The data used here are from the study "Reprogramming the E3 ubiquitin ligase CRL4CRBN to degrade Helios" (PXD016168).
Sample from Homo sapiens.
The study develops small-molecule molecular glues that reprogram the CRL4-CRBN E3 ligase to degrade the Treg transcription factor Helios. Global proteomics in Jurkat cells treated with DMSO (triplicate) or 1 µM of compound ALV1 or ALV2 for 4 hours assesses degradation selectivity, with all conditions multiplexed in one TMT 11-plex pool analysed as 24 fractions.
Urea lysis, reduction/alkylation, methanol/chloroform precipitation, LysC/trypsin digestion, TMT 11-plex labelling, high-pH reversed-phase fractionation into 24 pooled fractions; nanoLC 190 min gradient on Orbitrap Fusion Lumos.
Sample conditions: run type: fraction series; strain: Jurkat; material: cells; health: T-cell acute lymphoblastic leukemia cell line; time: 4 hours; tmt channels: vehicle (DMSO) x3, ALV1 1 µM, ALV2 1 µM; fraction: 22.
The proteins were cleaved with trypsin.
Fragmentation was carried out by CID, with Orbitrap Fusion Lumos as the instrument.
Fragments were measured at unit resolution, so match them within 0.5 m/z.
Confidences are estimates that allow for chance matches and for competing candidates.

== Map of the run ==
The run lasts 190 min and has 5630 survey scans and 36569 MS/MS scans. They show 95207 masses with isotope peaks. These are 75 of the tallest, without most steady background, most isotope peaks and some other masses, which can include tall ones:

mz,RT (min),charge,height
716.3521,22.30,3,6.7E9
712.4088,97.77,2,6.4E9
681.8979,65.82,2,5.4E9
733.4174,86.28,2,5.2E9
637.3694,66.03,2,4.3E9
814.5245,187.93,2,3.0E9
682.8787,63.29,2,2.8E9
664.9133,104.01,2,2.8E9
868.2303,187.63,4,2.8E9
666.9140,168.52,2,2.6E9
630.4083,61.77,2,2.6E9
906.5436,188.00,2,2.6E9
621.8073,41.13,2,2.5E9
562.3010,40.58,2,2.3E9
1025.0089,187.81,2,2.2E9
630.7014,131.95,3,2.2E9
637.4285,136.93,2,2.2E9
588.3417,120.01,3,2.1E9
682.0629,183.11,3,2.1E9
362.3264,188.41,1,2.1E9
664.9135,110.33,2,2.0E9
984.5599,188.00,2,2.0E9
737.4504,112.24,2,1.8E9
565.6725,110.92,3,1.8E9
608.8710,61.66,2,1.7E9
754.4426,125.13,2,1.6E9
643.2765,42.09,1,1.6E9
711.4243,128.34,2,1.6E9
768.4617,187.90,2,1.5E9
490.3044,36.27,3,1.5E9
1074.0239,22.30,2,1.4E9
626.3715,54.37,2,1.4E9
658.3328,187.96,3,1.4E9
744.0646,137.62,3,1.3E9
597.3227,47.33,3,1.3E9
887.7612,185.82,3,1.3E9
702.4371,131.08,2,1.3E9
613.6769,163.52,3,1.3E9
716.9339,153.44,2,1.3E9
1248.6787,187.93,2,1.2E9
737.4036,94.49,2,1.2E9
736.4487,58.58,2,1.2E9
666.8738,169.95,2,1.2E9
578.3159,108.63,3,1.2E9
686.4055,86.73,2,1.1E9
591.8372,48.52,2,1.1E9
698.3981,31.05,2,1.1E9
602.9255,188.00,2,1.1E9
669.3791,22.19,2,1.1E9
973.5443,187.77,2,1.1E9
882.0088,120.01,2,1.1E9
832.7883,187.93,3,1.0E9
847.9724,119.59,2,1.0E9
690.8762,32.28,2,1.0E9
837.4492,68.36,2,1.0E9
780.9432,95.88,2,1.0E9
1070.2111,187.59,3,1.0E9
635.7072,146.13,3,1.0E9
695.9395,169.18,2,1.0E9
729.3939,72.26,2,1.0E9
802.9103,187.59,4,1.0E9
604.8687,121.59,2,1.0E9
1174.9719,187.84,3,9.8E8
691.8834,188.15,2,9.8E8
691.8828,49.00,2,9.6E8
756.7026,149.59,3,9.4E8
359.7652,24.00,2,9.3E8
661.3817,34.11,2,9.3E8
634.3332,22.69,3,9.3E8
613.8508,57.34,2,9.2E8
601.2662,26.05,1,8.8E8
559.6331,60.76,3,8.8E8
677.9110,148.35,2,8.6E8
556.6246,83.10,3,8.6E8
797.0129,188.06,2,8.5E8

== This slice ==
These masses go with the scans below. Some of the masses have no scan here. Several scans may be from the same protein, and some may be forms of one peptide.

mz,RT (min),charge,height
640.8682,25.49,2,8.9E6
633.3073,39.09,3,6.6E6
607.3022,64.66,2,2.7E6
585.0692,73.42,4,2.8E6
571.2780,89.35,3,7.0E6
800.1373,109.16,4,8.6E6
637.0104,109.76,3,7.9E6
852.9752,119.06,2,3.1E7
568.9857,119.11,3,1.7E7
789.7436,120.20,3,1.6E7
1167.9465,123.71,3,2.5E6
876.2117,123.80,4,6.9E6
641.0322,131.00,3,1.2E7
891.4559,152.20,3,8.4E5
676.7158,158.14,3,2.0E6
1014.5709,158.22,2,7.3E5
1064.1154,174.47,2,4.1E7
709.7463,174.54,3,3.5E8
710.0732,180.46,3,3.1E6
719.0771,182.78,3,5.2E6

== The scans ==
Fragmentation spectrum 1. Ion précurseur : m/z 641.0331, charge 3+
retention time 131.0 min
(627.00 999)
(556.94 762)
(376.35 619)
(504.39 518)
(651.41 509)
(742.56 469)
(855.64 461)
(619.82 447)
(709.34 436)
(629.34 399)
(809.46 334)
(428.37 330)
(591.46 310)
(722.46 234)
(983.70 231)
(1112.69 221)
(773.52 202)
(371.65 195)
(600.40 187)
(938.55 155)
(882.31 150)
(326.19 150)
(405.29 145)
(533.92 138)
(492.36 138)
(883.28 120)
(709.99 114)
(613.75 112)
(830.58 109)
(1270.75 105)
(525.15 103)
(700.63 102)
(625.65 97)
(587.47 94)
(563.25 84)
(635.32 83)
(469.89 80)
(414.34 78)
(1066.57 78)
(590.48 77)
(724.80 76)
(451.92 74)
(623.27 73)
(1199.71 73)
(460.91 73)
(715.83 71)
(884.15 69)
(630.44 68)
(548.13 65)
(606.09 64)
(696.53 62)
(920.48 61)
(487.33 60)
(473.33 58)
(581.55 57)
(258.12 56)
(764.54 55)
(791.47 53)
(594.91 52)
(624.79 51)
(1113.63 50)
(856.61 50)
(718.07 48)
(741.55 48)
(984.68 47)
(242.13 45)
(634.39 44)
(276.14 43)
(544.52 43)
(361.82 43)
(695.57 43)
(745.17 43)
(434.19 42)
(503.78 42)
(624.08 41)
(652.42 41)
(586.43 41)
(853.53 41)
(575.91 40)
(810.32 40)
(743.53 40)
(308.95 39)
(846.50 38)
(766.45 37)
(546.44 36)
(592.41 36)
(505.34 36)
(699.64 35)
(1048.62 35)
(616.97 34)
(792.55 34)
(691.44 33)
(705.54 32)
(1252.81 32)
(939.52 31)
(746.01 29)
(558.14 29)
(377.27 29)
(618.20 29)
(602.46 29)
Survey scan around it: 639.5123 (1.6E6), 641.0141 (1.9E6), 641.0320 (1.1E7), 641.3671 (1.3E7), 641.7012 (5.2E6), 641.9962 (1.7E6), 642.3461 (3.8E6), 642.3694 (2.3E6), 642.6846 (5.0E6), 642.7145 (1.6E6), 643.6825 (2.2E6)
Assignment: [+229.1629]-AISQILQESAM[+15.9949]QK[+229.1629]
ID confidence: confident, 99%
Peak identities:
b10-H2O++ 627.00
b8++ 556.94
y1+ 376.35
y2+ 504.39
y3+ 651.41
b5+ 742.56
b6+ 855.64
b11++ 709.34
b4+ 629.34
y5+ 809.46
b6++ 428.37
b9-H2O++ 591.46
y4+ 722.46
b7+ 983.70
b8+ 1112.69
b12++ 773.52
b9++ 600.40
y6+ 938.55
y3++ 326.19
y5++ 405.29
y7++ 533.92
b7++ 492.36
b10+ 1270.75
b11-H2O++ 700.63
prec-H2O+++ 635.32
y6++ 469.89
b2+ 414.34
y7+ 1066.57
y8++ 590.48
b9+ 1199.71
b4+ isotope 630.44
y2-NH3+ 487.33
y5-H2O+ 791.47
b8+ isotope 1113.63
b6+ isotope 856.61
b7+ isotope 984.68
y3+ isotope 652.42
y5+ isotope 810.32
b5+ isotope 743.53
y2+ isotope 505.34
b10-H2O+ 1252.81
y6+ isotope 939.52
y1+ isotope 377.27

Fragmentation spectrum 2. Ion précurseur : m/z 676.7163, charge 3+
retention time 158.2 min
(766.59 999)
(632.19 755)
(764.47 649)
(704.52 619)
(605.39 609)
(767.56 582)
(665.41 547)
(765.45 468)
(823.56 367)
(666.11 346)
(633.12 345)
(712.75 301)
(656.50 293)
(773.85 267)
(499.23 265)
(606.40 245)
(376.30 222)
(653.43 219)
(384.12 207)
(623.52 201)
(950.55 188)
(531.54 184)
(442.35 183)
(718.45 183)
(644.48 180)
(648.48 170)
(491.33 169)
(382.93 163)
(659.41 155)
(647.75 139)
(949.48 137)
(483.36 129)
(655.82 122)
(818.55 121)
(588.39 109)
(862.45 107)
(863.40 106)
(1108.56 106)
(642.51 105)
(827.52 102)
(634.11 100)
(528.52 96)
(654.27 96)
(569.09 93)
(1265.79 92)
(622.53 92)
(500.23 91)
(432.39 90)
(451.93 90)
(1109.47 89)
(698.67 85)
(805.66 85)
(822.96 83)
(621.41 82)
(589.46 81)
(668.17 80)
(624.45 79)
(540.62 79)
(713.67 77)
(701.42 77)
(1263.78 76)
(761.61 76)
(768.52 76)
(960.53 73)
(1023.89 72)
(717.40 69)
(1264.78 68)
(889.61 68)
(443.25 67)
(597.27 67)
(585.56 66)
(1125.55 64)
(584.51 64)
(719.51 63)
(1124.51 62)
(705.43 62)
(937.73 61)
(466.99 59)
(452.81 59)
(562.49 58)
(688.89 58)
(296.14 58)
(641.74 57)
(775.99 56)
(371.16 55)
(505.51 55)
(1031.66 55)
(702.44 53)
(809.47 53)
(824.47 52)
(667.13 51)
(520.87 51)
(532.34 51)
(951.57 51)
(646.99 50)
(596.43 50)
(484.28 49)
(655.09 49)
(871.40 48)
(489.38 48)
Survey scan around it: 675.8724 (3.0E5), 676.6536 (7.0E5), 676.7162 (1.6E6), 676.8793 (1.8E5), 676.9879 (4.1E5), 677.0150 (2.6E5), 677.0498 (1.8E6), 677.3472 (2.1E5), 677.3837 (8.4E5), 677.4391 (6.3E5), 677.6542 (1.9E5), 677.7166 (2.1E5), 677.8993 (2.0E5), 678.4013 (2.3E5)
Assignment: [+229.1629]-VIPNLPSEGQPALVEVH
ID confidence: confident, 99%
Peak identities:
b5+ 766.59
y12++ 632.19
y7+ 764.47
b5+ isotope 767.56
b4+ 653.43
y3+ 384.12
b7+ 950.55
b2+ 442.35
y7++ 382.93
y9+ 949.48
y4+ 483.36
b4+ isotope 654.27
b9++ 569.09
b14++ 822.96
b2+ isotope 443.25
b7+ isotope 951.57
y5+ 596.43
y4+ isotope 484.28

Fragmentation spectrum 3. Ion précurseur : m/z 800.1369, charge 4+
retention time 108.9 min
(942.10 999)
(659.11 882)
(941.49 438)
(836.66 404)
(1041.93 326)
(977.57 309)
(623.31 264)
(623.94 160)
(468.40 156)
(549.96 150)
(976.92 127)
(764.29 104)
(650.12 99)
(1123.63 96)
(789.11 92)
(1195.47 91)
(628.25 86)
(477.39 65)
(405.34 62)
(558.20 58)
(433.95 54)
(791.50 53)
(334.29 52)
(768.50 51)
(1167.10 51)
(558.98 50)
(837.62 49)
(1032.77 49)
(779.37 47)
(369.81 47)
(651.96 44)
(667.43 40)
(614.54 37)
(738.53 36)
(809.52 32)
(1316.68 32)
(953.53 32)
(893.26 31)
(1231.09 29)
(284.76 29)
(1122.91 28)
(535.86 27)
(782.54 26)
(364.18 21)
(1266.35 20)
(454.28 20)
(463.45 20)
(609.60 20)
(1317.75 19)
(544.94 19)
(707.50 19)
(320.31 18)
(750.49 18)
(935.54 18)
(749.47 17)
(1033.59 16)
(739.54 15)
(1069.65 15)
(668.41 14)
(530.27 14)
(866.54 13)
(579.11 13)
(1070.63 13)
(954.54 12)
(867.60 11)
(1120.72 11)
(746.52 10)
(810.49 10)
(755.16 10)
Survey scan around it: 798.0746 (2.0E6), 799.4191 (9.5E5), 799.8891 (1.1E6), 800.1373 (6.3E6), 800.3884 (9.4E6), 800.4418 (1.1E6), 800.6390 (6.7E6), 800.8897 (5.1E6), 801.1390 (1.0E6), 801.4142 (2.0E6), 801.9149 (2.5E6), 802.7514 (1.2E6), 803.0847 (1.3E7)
Assignment: [+229.1629]-SHNVAAGSYEAPLPPGSFHGDFAYGTYR
ID confidence: confident, 99%
Peak identities:
y5+ or b11++ 659.11
y17++ 941.49
y15++ 836.66
y19++ 1041.93
b10++ 623.31
b8-H2O++ 468.40
b9-H2O++ 549.96
y18++ 976.92
b13++ 764.29
y22++ 1195.47
y17+++ 628.25
b8++ 477.39
b6++ 405.34
b7++ 433.95
b4++ 334.29
b5++ 369.81
b5+ 738.53
b6+ 809.52
b11+ 1316.68
b8+ 953.53
y16++ 893.26
b3++ 284.76
y20++ 1122.91
y24++ 1266.35
b11+ isotope 1317.75
b5+ isotope 739.54
b8+ isotope 954.54
b6+ isotope 810.49

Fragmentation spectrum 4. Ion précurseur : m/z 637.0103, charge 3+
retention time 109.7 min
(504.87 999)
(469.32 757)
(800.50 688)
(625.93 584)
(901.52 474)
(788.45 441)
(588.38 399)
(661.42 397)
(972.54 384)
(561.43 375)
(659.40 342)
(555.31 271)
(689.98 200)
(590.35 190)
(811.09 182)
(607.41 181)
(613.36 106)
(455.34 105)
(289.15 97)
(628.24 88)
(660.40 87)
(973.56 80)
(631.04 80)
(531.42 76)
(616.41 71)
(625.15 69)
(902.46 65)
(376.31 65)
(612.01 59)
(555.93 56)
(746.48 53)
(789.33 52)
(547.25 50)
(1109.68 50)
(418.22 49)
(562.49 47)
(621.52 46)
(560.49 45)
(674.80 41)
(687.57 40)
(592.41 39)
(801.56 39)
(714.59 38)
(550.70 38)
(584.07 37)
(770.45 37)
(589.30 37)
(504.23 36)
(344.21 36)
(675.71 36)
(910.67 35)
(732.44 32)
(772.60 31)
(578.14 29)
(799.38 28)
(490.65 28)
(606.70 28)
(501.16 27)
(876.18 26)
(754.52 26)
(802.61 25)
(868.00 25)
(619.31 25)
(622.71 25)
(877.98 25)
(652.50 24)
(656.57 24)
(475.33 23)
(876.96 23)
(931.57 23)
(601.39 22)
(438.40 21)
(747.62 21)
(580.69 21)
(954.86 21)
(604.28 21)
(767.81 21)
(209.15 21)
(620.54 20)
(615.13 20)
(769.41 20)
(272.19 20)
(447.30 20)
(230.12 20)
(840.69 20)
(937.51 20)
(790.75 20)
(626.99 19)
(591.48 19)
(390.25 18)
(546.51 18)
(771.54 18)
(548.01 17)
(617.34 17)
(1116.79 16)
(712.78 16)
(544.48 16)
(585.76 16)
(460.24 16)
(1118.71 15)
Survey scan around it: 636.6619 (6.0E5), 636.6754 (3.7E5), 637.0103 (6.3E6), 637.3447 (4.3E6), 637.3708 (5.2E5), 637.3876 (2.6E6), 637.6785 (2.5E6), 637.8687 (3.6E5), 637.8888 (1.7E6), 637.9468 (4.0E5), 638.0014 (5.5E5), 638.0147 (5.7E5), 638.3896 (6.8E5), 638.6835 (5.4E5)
Assignment: [+229.1629]-C[+57.0215]SIPIHALEAGIENR
ID confidence: confident, 99%
Peak identities:
b7++ 504.87
b6++ 469.32
b5+ 800.50
b9++ 625.93
y8+ 901.52
y7+ 788.45
y5+ 588.38
b10++ 661.42
y9+ 972.54
b8++ 561.43
y6+ 659.40
y10++ 555.31
b11++ 689.98
b3+ 590.35
b13++ 811.09
y2+ 289.15
y9+ isotope 973.56
prec-H2O+++ 631.04
y4+ 531.42
y8+ isotope 902.46
y11++ 612.01
b12++ 746.48
y7+ isotope 789.33
y10+ 1109.68
y3+ 418.22
b5+ isotope 801.56
y5+ isotope 589.30
b14++ 868.00
y2-NH3+ 272.19
b6+ 937.51
b3+ isotope 591.48
b1+ 390.25

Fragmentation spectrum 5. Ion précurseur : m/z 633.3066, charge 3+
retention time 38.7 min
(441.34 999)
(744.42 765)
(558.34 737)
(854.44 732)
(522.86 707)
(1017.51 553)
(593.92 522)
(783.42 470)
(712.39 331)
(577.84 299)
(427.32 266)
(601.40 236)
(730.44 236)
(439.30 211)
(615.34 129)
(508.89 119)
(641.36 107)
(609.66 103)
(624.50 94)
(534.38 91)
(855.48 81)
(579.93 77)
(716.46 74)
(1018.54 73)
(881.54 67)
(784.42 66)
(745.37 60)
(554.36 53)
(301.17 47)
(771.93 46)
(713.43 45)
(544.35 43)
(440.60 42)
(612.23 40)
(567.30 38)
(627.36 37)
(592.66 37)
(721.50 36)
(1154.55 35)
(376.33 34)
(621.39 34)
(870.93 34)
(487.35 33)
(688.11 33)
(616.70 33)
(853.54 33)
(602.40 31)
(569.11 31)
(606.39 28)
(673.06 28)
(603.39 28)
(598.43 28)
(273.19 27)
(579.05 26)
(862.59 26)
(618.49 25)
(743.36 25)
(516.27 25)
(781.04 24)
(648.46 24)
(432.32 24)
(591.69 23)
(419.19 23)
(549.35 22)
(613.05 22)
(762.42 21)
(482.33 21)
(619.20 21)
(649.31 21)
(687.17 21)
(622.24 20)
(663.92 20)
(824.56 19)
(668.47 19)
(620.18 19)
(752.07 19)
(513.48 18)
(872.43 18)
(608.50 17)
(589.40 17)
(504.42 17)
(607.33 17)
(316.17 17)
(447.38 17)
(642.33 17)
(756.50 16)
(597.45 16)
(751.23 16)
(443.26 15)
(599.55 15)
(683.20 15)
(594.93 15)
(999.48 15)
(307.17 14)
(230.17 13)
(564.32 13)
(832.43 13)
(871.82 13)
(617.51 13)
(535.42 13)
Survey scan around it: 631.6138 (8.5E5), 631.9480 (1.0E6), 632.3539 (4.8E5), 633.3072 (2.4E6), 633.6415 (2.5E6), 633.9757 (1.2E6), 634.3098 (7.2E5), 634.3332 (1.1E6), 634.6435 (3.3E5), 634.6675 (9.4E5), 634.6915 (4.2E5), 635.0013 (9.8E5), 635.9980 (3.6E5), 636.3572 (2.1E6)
Assignment: [+229.1629]-GC[+57.0215]SPLHYAAASDTYR
ID confidence: confident, 99%
Peak identities:
b6++ 441.34
b5+ 744.42
b8++ 558.34
y8+ 854.44
b7++ 522.86
y9+ 1017.51
b9++ 593.92
y7+ 783.42
y6+ 712.39
y10++ 577.84
b12++ 730.44
y3+ 439.30
y5+ 641.36
b3+ 534.38
y8+ isotope 855.48
a5+ 716.46
y9+ isotope 1018.54
b6+ 881.54
y7+ isotope 784.42
b5+ isotope 745.37
y4+ 554.36
y6+ isotope 713.43
y10+ 1154.55
b11++ 673.06
b14++ 862.59
b3-H2O+ 516.27
b13++ 781.04
y5+ isotope 642.33
b3+ isotope 535.42

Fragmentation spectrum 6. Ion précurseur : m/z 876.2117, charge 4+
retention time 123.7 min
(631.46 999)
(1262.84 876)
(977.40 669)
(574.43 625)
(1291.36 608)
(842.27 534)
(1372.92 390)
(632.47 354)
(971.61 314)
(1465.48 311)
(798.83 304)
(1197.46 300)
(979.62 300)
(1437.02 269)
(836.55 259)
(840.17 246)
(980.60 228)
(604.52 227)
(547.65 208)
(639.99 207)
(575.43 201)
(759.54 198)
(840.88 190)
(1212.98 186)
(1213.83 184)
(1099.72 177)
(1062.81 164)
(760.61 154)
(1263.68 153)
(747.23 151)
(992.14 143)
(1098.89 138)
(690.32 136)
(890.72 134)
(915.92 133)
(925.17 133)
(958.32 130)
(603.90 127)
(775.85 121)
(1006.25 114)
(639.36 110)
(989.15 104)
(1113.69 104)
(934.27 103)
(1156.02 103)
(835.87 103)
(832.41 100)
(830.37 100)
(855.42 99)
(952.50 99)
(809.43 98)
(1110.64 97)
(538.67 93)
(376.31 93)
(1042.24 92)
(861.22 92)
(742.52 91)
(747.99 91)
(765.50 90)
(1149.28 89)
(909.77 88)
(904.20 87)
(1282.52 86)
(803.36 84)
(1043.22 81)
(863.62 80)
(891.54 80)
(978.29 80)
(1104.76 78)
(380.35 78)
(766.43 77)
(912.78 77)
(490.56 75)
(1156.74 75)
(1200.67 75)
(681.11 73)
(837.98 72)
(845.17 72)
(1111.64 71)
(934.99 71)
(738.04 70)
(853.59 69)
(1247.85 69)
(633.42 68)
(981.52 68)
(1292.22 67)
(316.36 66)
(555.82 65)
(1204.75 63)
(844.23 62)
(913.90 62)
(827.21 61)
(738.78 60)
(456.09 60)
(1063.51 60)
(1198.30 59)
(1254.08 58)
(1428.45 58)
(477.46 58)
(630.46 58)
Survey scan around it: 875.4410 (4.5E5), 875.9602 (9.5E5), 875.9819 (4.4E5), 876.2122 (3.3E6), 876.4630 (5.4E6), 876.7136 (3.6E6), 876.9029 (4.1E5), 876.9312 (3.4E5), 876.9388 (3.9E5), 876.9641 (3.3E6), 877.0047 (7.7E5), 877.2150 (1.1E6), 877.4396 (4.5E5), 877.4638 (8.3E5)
Assignment: [+229.1629]-HGIILNSEIATNGETSDTLNNVGYQGPTK[+229.1629]
ID confidence: confident, 99%
Peak identities:
y4+ 631.46
y16++ 977.40
y3+ 574.43
y4+ isotope 632.47
y7+ 979.62
b14++ 840.17
y7+ isotope 980.60
b8++ 547.65
y3+ isotope 575.43
y5+ 759.54
b21++ 1212.98
y18++ 1062.81
b12++ 747.23
b19++ 1098.89
b15++ 890.72
b16-H2O++ 925.17
b9++ 603.90
b10++ 639.36
b16++ 934.27
b20++ 1156.02
y1+ 376.31
b18++ 1042.24
y5-NH3+ 742.52
y5++ 380.35
y15++ 912.78
y7++ 490.56
y4++ 316.36
y2+ 477.46

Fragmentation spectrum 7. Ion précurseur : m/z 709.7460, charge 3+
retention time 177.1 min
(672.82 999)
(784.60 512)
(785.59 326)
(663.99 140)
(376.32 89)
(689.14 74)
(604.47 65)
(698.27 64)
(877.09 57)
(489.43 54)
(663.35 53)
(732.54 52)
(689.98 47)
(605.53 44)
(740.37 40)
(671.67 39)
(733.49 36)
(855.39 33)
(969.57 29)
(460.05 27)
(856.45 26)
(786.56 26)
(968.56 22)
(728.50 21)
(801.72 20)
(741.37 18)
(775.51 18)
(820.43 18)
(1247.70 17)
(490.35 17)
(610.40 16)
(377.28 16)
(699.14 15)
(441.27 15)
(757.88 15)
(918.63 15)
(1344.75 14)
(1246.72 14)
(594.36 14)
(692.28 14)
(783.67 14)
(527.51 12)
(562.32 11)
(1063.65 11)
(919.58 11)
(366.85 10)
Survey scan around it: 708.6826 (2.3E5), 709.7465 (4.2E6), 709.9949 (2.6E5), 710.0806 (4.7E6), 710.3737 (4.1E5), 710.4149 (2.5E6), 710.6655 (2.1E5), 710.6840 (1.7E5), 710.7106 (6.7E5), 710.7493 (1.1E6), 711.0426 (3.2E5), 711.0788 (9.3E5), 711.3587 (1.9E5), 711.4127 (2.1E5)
Assignment: [+229.1629]-VVVSGLPPSGSWQDLK[+229.1629]
ID confidence: confident, 99%
Peak identities:
y10++ 672.82
b6+ 784.60
b6+ isotope 785.59
y1+ 376.32
y3+ 604.47
y2+ 489.43
y10-H2O++ 663.35
y4+ 732.54
b5+ 671.67
y5++ 460.05
y2+ isotope 490.35
y1+ isotope 377.28
y9+ 1246.72

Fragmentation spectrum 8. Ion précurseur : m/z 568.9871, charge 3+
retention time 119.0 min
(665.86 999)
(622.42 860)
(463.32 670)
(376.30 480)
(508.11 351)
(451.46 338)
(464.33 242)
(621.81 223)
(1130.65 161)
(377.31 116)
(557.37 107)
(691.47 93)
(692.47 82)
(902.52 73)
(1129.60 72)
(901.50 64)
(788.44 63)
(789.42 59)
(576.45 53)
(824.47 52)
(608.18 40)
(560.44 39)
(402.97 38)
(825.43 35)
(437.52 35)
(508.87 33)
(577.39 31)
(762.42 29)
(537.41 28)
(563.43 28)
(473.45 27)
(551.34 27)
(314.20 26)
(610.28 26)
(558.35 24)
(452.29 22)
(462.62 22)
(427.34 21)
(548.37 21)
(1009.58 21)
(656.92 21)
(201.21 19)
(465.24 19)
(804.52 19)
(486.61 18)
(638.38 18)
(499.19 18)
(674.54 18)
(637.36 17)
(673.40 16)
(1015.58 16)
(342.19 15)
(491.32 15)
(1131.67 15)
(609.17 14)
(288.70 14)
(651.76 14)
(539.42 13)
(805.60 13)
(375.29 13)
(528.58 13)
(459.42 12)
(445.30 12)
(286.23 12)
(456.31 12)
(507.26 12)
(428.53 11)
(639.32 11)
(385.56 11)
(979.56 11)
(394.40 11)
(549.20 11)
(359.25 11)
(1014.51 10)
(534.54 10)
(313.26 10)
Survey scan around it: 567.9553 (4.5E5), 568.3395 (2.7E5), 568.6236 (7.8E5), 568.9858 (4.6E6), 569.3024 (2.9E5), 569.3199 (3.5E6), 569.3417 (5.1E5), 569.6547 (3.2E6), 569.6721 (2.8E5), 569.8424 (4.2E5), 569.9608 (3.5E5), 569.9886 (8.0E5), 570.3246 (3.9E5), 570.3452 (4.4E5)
Assignment: [+229.1629]-EAGADDILDISK[+229.1629]
ID confidence: confident, 99%
Peak identities:
y2+ 463.32
y1+ 376.30
b8++ 508.11
b7++ 451.46
y2+ isotope 464.33
b10++ 621.81
y8-NH3+ 1130.65
y1+ isotope 377.31
y4+ 691.47
b9+ 1129.60
b7+ 901.50
b6+ 788.44
y3+ 576.45
y5++ 402.97
y8-NH3+ isotope 1131.67

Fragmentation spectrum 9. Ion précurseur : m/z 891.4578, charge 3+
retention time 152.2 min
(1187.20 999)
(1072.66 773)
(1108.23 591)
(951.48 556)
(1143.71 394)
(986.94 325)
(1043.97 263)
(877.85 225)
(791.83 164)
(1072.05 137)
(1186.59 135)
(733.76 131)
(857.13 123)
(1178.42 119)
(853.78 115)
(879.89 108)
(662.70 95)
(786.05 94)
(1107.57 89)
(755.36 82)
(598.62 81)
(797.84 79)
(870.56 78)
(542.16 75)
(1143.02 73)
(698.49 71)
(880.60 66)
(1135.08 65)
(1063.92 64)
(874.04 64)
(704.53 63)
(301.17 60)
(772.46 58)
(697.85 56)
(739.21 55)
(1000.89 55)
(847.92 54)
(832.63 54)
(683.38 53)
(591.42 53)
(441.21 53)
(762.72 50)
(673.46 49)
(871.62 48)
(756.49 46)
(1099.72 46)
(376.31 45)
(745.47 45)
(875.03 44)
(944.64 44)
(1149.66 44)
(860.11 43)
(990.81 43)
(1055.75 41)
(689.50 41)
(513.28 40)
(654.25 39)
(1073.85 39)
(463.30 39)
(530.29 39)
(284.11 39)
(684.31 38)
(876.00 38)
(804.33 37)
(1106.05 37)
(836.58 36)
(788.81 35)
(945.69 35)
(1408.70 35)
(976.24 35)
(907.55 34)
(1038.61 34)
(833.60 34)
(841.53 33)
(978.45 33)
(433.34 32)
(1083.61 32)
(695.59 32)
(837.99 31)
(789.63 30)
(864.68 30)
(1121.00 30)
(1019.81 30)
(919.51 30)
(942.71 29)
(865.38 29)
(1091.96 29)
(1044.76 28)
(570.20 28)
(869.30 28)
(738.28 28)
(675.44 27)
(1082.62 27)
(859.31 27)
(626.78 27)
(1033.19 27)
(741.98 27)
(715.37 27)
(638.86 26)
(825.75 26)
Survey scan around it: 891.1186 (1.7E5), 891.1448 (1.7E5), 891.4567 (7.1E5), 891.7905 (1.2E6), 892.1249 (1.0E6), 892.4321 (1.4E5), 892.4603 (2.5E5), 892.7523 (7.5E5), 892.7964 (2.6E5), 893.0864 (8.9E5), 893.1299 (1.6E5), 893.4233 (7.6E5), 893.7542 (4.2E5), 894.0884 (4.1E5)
Assignment: NWSAAGNAFC[+57.0215]QAAQLHLQLQSK[+229.1629]
ID confidence: confident, 99%
Peak identities:
y14++ 951.48
y15++ 986.94
y16++ 1043.97
y13++ 877.85
y20+++ 791.83
y17++ 1072.05
y20++ 1186.59
y11++ 733.76
y21+++ 853.78
y9++ 662.70
y18++ 1107.57
b8-NH3+ 755.36
y8++ 598.62
y4+ 704.53
b2+ 301.17
b8+ 772.46
y5+ 832.63
y3+ 591.42
b4-H2O+ 441.21
b8-NH3+ isotope 756.49
y1+ 376.31
y2+ 463.30
b5+ 530.29
y5+ isotope 833.60
b9+ 919.51
y7+ 1082.62

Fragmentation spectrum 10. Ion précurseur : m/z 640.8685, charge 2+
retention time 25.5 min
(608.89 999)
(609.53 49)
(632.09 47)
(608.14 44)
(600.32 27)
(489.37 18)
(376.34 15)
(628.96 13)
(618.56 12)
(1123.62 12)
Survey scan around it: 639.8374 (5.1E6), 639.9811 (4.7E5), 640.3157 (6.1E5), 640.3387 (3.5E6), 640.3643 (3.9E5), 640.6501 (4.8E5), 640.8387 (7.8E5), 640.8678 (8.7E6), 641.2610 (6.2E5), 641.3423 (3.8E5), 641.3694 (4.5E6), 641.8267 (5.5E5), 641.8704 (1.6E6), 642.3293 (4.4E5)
Assignment: [+229.1629]-NAM[+15.9949]TELK[+229.1629]
ID confidence: probable, 90%
Peak identities:
prec-H2O++ 632.09
y3-H2O+ 600.32
y2+ 489.37
y1+ 376.34
y3+ 618.56

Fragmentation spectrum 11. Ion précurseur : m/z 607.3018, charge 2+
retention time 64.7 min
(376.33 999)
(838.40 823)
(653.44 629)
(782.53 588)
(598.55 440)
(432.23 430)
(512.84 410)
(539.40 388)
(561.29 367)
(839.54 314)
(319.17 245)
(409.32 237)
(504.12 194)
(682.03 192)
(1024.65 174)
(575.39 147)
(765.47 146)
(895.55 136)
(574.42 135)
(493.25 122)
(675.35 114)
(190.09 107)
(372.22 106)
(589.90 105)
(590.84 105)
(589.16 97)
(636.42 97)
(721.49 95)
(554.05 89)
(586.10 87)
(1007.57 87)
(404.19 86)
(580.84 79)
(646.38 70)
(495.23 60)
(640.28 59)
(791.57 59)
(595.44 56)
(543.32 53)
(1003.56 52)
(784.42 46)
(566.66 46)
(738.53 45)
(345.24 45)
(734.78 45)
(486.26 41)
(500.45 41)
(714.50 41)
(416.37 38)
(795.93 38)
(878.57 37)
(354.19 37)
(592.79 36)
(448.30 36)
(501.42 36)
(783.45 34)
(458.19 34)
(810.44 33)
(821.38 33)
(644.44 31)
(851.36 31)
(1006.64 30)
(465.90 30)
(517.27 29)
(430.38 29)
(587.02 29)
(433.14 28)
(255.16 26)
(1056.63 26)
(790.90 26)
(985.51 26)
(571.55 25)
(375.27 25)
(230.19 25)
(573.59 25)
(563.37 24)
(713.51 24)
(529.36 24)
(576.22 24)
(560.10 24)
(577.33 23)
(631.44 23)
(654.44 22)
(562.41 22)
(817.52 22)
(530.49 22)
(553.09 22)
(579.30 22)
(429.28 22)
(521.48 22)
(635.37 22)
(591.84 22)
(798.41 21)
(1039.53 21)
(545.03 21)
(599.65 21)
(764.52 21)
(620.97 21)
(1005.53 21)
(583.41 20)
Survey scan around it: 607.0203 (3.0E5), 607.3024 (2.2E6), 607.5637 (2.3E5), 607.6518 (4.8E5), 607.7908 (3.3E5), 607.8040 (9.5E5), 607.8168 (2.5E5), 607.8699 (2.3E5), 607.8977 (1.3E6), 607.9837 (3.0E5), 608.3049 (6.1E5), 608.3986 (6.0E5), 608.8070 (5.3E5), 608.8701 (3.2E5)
Assignment: [+42.0106]-M[+15.9949]ELENYK[+229.1629]
ID confidence: confident, 99%
Peak identities:
y1+ 376.33
b6+ 838.40
y3+ 653.44
y4+ 782.53
prec-H2O++ 598.55
b3+ 432.23
y6++ 512.84
y2+ 539.40
b4+ 561.29
b6+ isotope 839.54
b2+ 319.17
y6+ 1024.65
y4-NH3+ 765.47
y5+ 895.55
b5+ 675.35
b1+ 190.09
y3-NH3+ 636.42
y6-NH3+ 1007.57
a3+ 404.19
b4-H2O+ 543.32
y5-NH3+ 878.57
y4+ isotope 783.45
a6+ 810.44
b6-NH3+ 821.38
y6-H2O+ 1006.64
b3+ isotope 433.14
y3+ isotope 654.44
b4+ isotope 562.41
y4-H2O+ 764.52

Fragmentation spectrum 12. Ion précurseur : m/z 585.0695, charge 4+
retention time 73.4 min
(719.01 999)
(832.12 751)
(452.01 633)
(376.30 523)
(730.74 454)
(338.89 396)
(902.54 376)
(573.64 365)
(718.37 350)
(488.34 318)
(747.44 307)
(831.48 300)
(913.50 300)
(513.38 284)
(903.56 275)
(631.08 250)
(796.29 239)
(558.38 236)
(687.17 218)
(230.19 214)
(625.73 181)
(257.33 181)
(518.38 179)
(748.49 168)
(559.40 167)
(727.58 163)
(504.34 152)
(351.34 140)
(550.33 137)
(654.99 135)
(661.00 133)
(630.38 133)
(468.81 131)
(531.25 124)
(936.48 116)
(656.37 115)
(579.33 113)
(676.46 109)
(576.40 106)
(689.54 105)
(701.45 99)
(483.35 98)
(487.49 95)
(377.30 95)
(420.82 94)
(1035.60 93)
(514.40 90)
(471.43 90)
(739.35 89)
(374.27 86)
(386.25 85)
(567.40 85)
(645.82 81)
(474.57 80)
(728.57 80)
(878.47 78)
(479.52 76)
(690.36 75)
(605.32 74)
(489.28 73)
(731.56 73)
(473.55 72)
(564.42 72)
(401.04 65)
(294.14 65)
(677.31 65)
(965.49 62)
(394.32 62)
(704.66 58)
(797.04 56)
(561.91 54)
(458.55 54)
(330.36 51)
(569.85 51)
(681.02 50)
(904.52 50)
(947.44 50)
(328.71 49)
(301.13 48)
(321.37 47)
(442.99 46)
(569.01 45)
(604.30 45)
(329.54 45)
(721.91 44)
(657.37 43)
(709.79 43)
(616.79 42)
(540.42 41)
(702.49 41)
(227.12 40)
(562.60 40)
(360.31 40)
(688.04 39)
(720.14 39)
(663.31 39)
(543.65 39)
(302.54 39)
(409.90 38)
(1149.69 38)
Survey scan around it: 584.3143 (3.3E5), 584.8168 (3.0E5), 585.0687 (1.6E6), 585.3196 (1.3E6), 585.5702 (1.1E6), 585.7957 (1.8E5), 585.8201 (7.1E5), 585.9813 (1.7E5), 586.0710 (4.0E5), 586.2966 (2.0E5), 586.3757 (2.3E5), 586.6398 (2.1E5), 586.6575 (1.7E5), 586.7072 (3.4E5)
Assignment: [+229.1629]-EEVC[+57.0215]MSLK[+229.1629]PEYHK[+229.1629]
ID confidence: confident, 99%
Peak identities:
y5++ 452.01
y1+ 376.30
y8++ 730.74
y3++ 338.89
y5+ 902.54
b8++ 718.37
b2+ 488.34
b4+ 747.44
b10++ 831.48
y2+ 513.38
y5+ isotope 903.56
y9++ 796.29
y7++ 687.17
y2++ 257.33
b4+ isotope 748.49
y6++ 630.38
y3+ 676.46
b6++ 483.35
y8+++ 487.49
y1+ isotope 377.30
y6+++ 420.82
y2+ isotope 514.40
b5+ 878.47
b2+ isotope 489.28
b6+ 965.49
b6-H2O+ 947.44

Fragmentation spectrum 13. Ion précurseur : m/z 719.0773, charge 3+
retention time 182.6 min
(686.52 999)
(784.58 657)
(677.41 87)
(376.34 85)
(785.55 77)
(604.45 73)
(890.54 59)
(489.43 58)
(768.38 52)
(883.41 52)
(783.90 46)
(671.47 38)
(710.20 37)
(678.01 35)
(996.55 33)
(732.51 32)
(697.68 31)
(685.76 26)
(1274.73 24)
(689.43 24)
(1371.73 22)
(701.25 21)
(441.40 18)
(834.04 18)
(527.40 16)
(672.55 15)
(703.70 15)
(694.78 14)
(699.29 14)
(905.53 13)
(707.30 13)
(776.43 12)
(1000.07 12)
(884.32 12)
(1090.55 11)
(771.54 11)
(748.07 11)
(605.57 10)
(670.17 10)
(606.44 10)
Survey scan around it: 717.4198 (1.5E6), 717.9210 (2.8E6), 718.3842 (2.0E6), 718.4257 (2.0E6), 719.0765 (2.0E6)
Compared with scan 7, the neutral mass is about 27.99 Da heavier. The peaks in common include scan 7's b5+, b6+, y1+, y2+, y3+ and y4+. Shifted by that mass, divided by the ion's charge: scan 7's y9+ to 1274.73, y10++ to 686.52.
Assignment: [+229.1629]-VVVSGLPPSGS[+27.9949]WQDLK[+229.1629]
ID confidence: likely, 70%
Also possible: [+229.1629]-VVVSGLPPS[+27.9949]GSWQDLK[+229.1629], unlikely, 10%; something else, unlikely, 20%
Too few site-determining ions to place the modification firmly.
Peak identities under the best match:
y10++ 686.52
b6+ 784.58
y10-H2O++ 677.41
y1+ 376.34
b6+ isotope 785.55
y3+ 604.45
b15++ 890.54
y2+ 489.43
b5+ 671.47
y4+ 732.51
y9+ 1274.73
y10+ 1371.73
b3+ 527.40
b5+ isotope 672.55
y3+ isotope 605.57

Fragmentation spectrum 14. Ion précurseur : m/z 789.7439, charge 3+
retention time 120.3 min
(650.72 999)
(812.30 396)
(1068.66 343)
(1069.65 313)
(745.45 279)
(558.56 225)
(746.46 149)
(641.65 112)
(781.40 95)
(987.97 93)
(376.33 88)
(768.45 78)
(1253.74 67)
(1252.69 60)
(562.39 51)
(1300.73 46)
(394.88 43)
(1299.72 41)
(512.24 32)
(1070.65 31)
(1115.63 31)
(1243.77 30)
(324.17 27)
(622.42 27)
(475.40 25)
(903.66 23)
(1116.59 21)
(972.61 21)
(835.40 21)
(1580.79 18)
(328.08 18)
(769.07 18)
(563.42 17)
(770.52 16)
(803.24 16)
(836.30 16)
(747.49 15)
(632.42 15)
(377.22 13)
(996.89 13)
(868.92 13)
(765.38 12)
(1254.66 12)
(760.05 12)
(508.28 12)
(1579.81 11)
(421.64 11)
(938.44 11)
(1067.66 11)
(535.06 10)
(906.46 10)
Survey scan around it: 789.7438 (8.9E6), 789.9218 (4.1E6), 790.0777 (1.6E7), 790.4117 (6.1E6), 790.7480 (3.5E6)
Assignment: [+229.1629]-LEC[+57.0215]LPPEPSPDDPESVK[+229.1629]
ID confidence: confident, 99%
Peak identities:
y10++ 650.72
y13++ 812.30
b7+ 1068.66
b4+ 745.45
y8++ 558.56
b4+ isotope 746.46
y10-H2O++ 641.65
b12-H2O++ 781.40
b16-H2O++ or b16-NH3++ 987.97
y1+ 376.33
b9+ 1252.69
y3+ 562.39
y5++ 394.88
y10+ 1299.72
y8+ 1115.63
y2+ 475.40
y8+ isotope 1116.59
y3+ isotope 563.42
b3+ 632.42
y1+ isotope 377.22
b12+ 1579.81

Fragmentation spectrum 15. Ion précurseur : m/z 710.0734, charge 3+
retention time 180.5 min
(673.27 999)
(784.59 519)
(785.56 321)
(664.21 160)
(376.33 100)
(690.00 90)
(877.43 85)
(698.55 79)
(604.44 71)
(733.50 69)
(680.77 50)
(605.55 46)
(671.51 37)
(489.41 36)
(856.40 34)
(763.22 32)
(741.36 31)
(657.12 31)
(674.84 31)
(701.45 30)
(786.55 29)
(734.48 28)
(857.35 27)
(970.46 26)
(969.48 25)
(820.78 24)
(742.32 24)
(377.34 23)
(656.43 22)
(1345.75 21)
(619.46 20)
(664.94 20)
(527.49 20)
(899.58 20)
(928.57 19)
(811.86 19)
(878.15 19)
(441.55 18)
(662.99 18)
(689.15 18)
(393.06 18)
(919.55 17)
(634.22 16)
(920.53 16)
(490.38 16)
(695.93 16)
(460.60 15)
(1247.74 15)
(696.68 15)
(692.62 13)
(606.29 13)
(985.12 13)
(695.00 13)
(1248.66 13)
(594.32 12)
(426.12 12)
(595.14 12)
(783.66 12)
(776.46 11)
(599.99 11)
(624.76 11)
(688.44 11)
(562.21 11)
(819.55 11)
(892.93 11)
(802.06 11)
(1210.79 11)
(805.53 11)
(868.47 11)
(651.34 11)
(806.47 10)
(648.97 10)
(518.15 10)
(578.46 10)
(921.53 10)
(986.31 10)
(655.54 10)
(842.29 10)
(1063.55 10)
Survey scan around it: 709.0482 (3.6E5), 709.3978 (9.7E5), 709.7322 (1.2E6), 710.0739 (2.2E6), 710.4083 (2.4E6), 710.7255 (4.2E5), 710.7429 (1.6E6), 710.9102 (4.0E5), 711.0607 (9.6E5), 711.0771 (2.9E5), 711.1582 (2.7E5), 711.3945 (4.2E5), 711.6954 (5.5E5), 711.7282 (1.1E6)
Against scan 7, the neutral mass is about 0.98 Da heavier. The peaks in common include that scan's b5+, b6+, y1+, y2+, y3+ and y10++.
Assignment: [+229.1629]-VVVSGLPPSGSWQ[+0.9840]DLK[+229.1629]
ID confidence: confident, 99%
Peak identities:
y10++ 673.27
b6+ 784.59
b6+ isotope 785.56
y10-H2O++ or y10-NH3++ 664.21
y1+ 376.33
b15++ 877.43
b12++ 698.55
y3+ 604.44
y4+ 733.50
b5+ 671.51
y2+ 489.41
b13++ 763.22
y4+ isotope 734.48
y1+ isotope 377.34
b3+ 527.49
y2+ isotope 490.38

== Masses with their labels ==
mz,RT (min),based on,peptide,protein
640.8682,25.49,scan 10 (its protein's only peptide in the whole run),[+229.1629]-NAM[+15.9949]TELK[+229.1629],CERT1 (rests on one peptide)
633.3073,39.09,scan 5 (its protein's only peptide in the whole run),[+229.1629]-GC[+57.0215]SPLHYAAASDTYR,ANKRD52 (rests on one peptide)
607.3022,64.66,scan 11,[+42.0106]-M[+15.9949]ELENYK[+229.1629],PIK3CG
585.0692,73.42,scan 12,[+229.1629]-EEVC[+57.0215]MSLK[+229.1629]PEYHK[+229.1629],PHF3
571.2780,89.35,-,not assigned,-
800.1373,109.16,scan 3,[+229.1629]-SHNVAAGSYEAPLPPGSFHGDFAYGTYR,SEC16A
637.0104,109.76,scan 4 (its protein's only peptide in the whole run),[+229.1629]-C[+57.0215]SIPIHALEAGIENR,SPG11 (rests on one peptide)
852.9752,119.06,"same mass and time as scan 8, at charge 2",[+229.1629]-EAGADDILDISK[+229.1629],LRSAM1
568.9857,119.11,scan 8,[+229.1629]-EAGADDILDISK[+229.1629],LRSAM1
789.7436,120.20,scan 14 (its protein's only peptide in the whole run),[+229.1629]-LEC[+57.0215]LPPEPSPDDPESVK[+229.1629],FAF2 (rests on one peptide)
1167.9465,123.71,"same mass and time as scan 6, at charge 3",[+229.1629]-HGIILNSEIATNGETSDTLNNVGYQGPTK[+229.1629],LRRFIP1
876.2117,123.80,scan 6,[+229.1629]-HGIILNSEIATNGETSDTLNNVGYQGPTK[+229.1629],LRRFIP1
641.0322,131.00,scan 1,[+229.1629]-AISQILQESAM[+15.9949]QK[+229.1629],LRSAM1
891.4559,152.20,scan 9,NWSAAGNAFC[+57.0215]QAAQLHLQLQSK[+229.1629],NAPA
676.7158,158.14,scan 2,[+229.1629]-VIPNLPSEGQPALVEVH,SEC16A
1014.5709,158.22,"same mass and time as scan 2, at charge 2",[+229.1629]-VIPNLPSEGQPALVEVH,SEC16A
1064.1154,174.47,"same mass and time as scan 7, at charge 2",[+229.1629]-VVVSGLPPSGSWQDLK[+229.1629],SRSF1
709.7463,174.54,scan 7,[+229.1629]-VVVSGLPPSGSWQDLK[+229.1629],SRSF1
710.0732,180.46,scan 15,[+229.1629]-VVVSGLPPSGSWQ[+0.9840]DLK[+229.1629],SRSF1
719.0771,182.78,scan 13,[+229.1629]-VVVSGLPPSGS[+27.9949]WQDLK[+229.1629] (site uncertain),SRSF1

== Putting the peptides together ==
- Scans 1 and 8: 2 peptides of E3 ubiquitin-protein ligase LRSAM1 (LRSAM1, Q6UWE0). These scans cover residues 27-38 and 442-454 of its 723 residues.
- Scans 2 and 3: 2 peptides of Protein transport protein Sec16A (SEC16A, O15027). These scans cover residues 1382-1409 and 1463-1479 of its 2357 residues.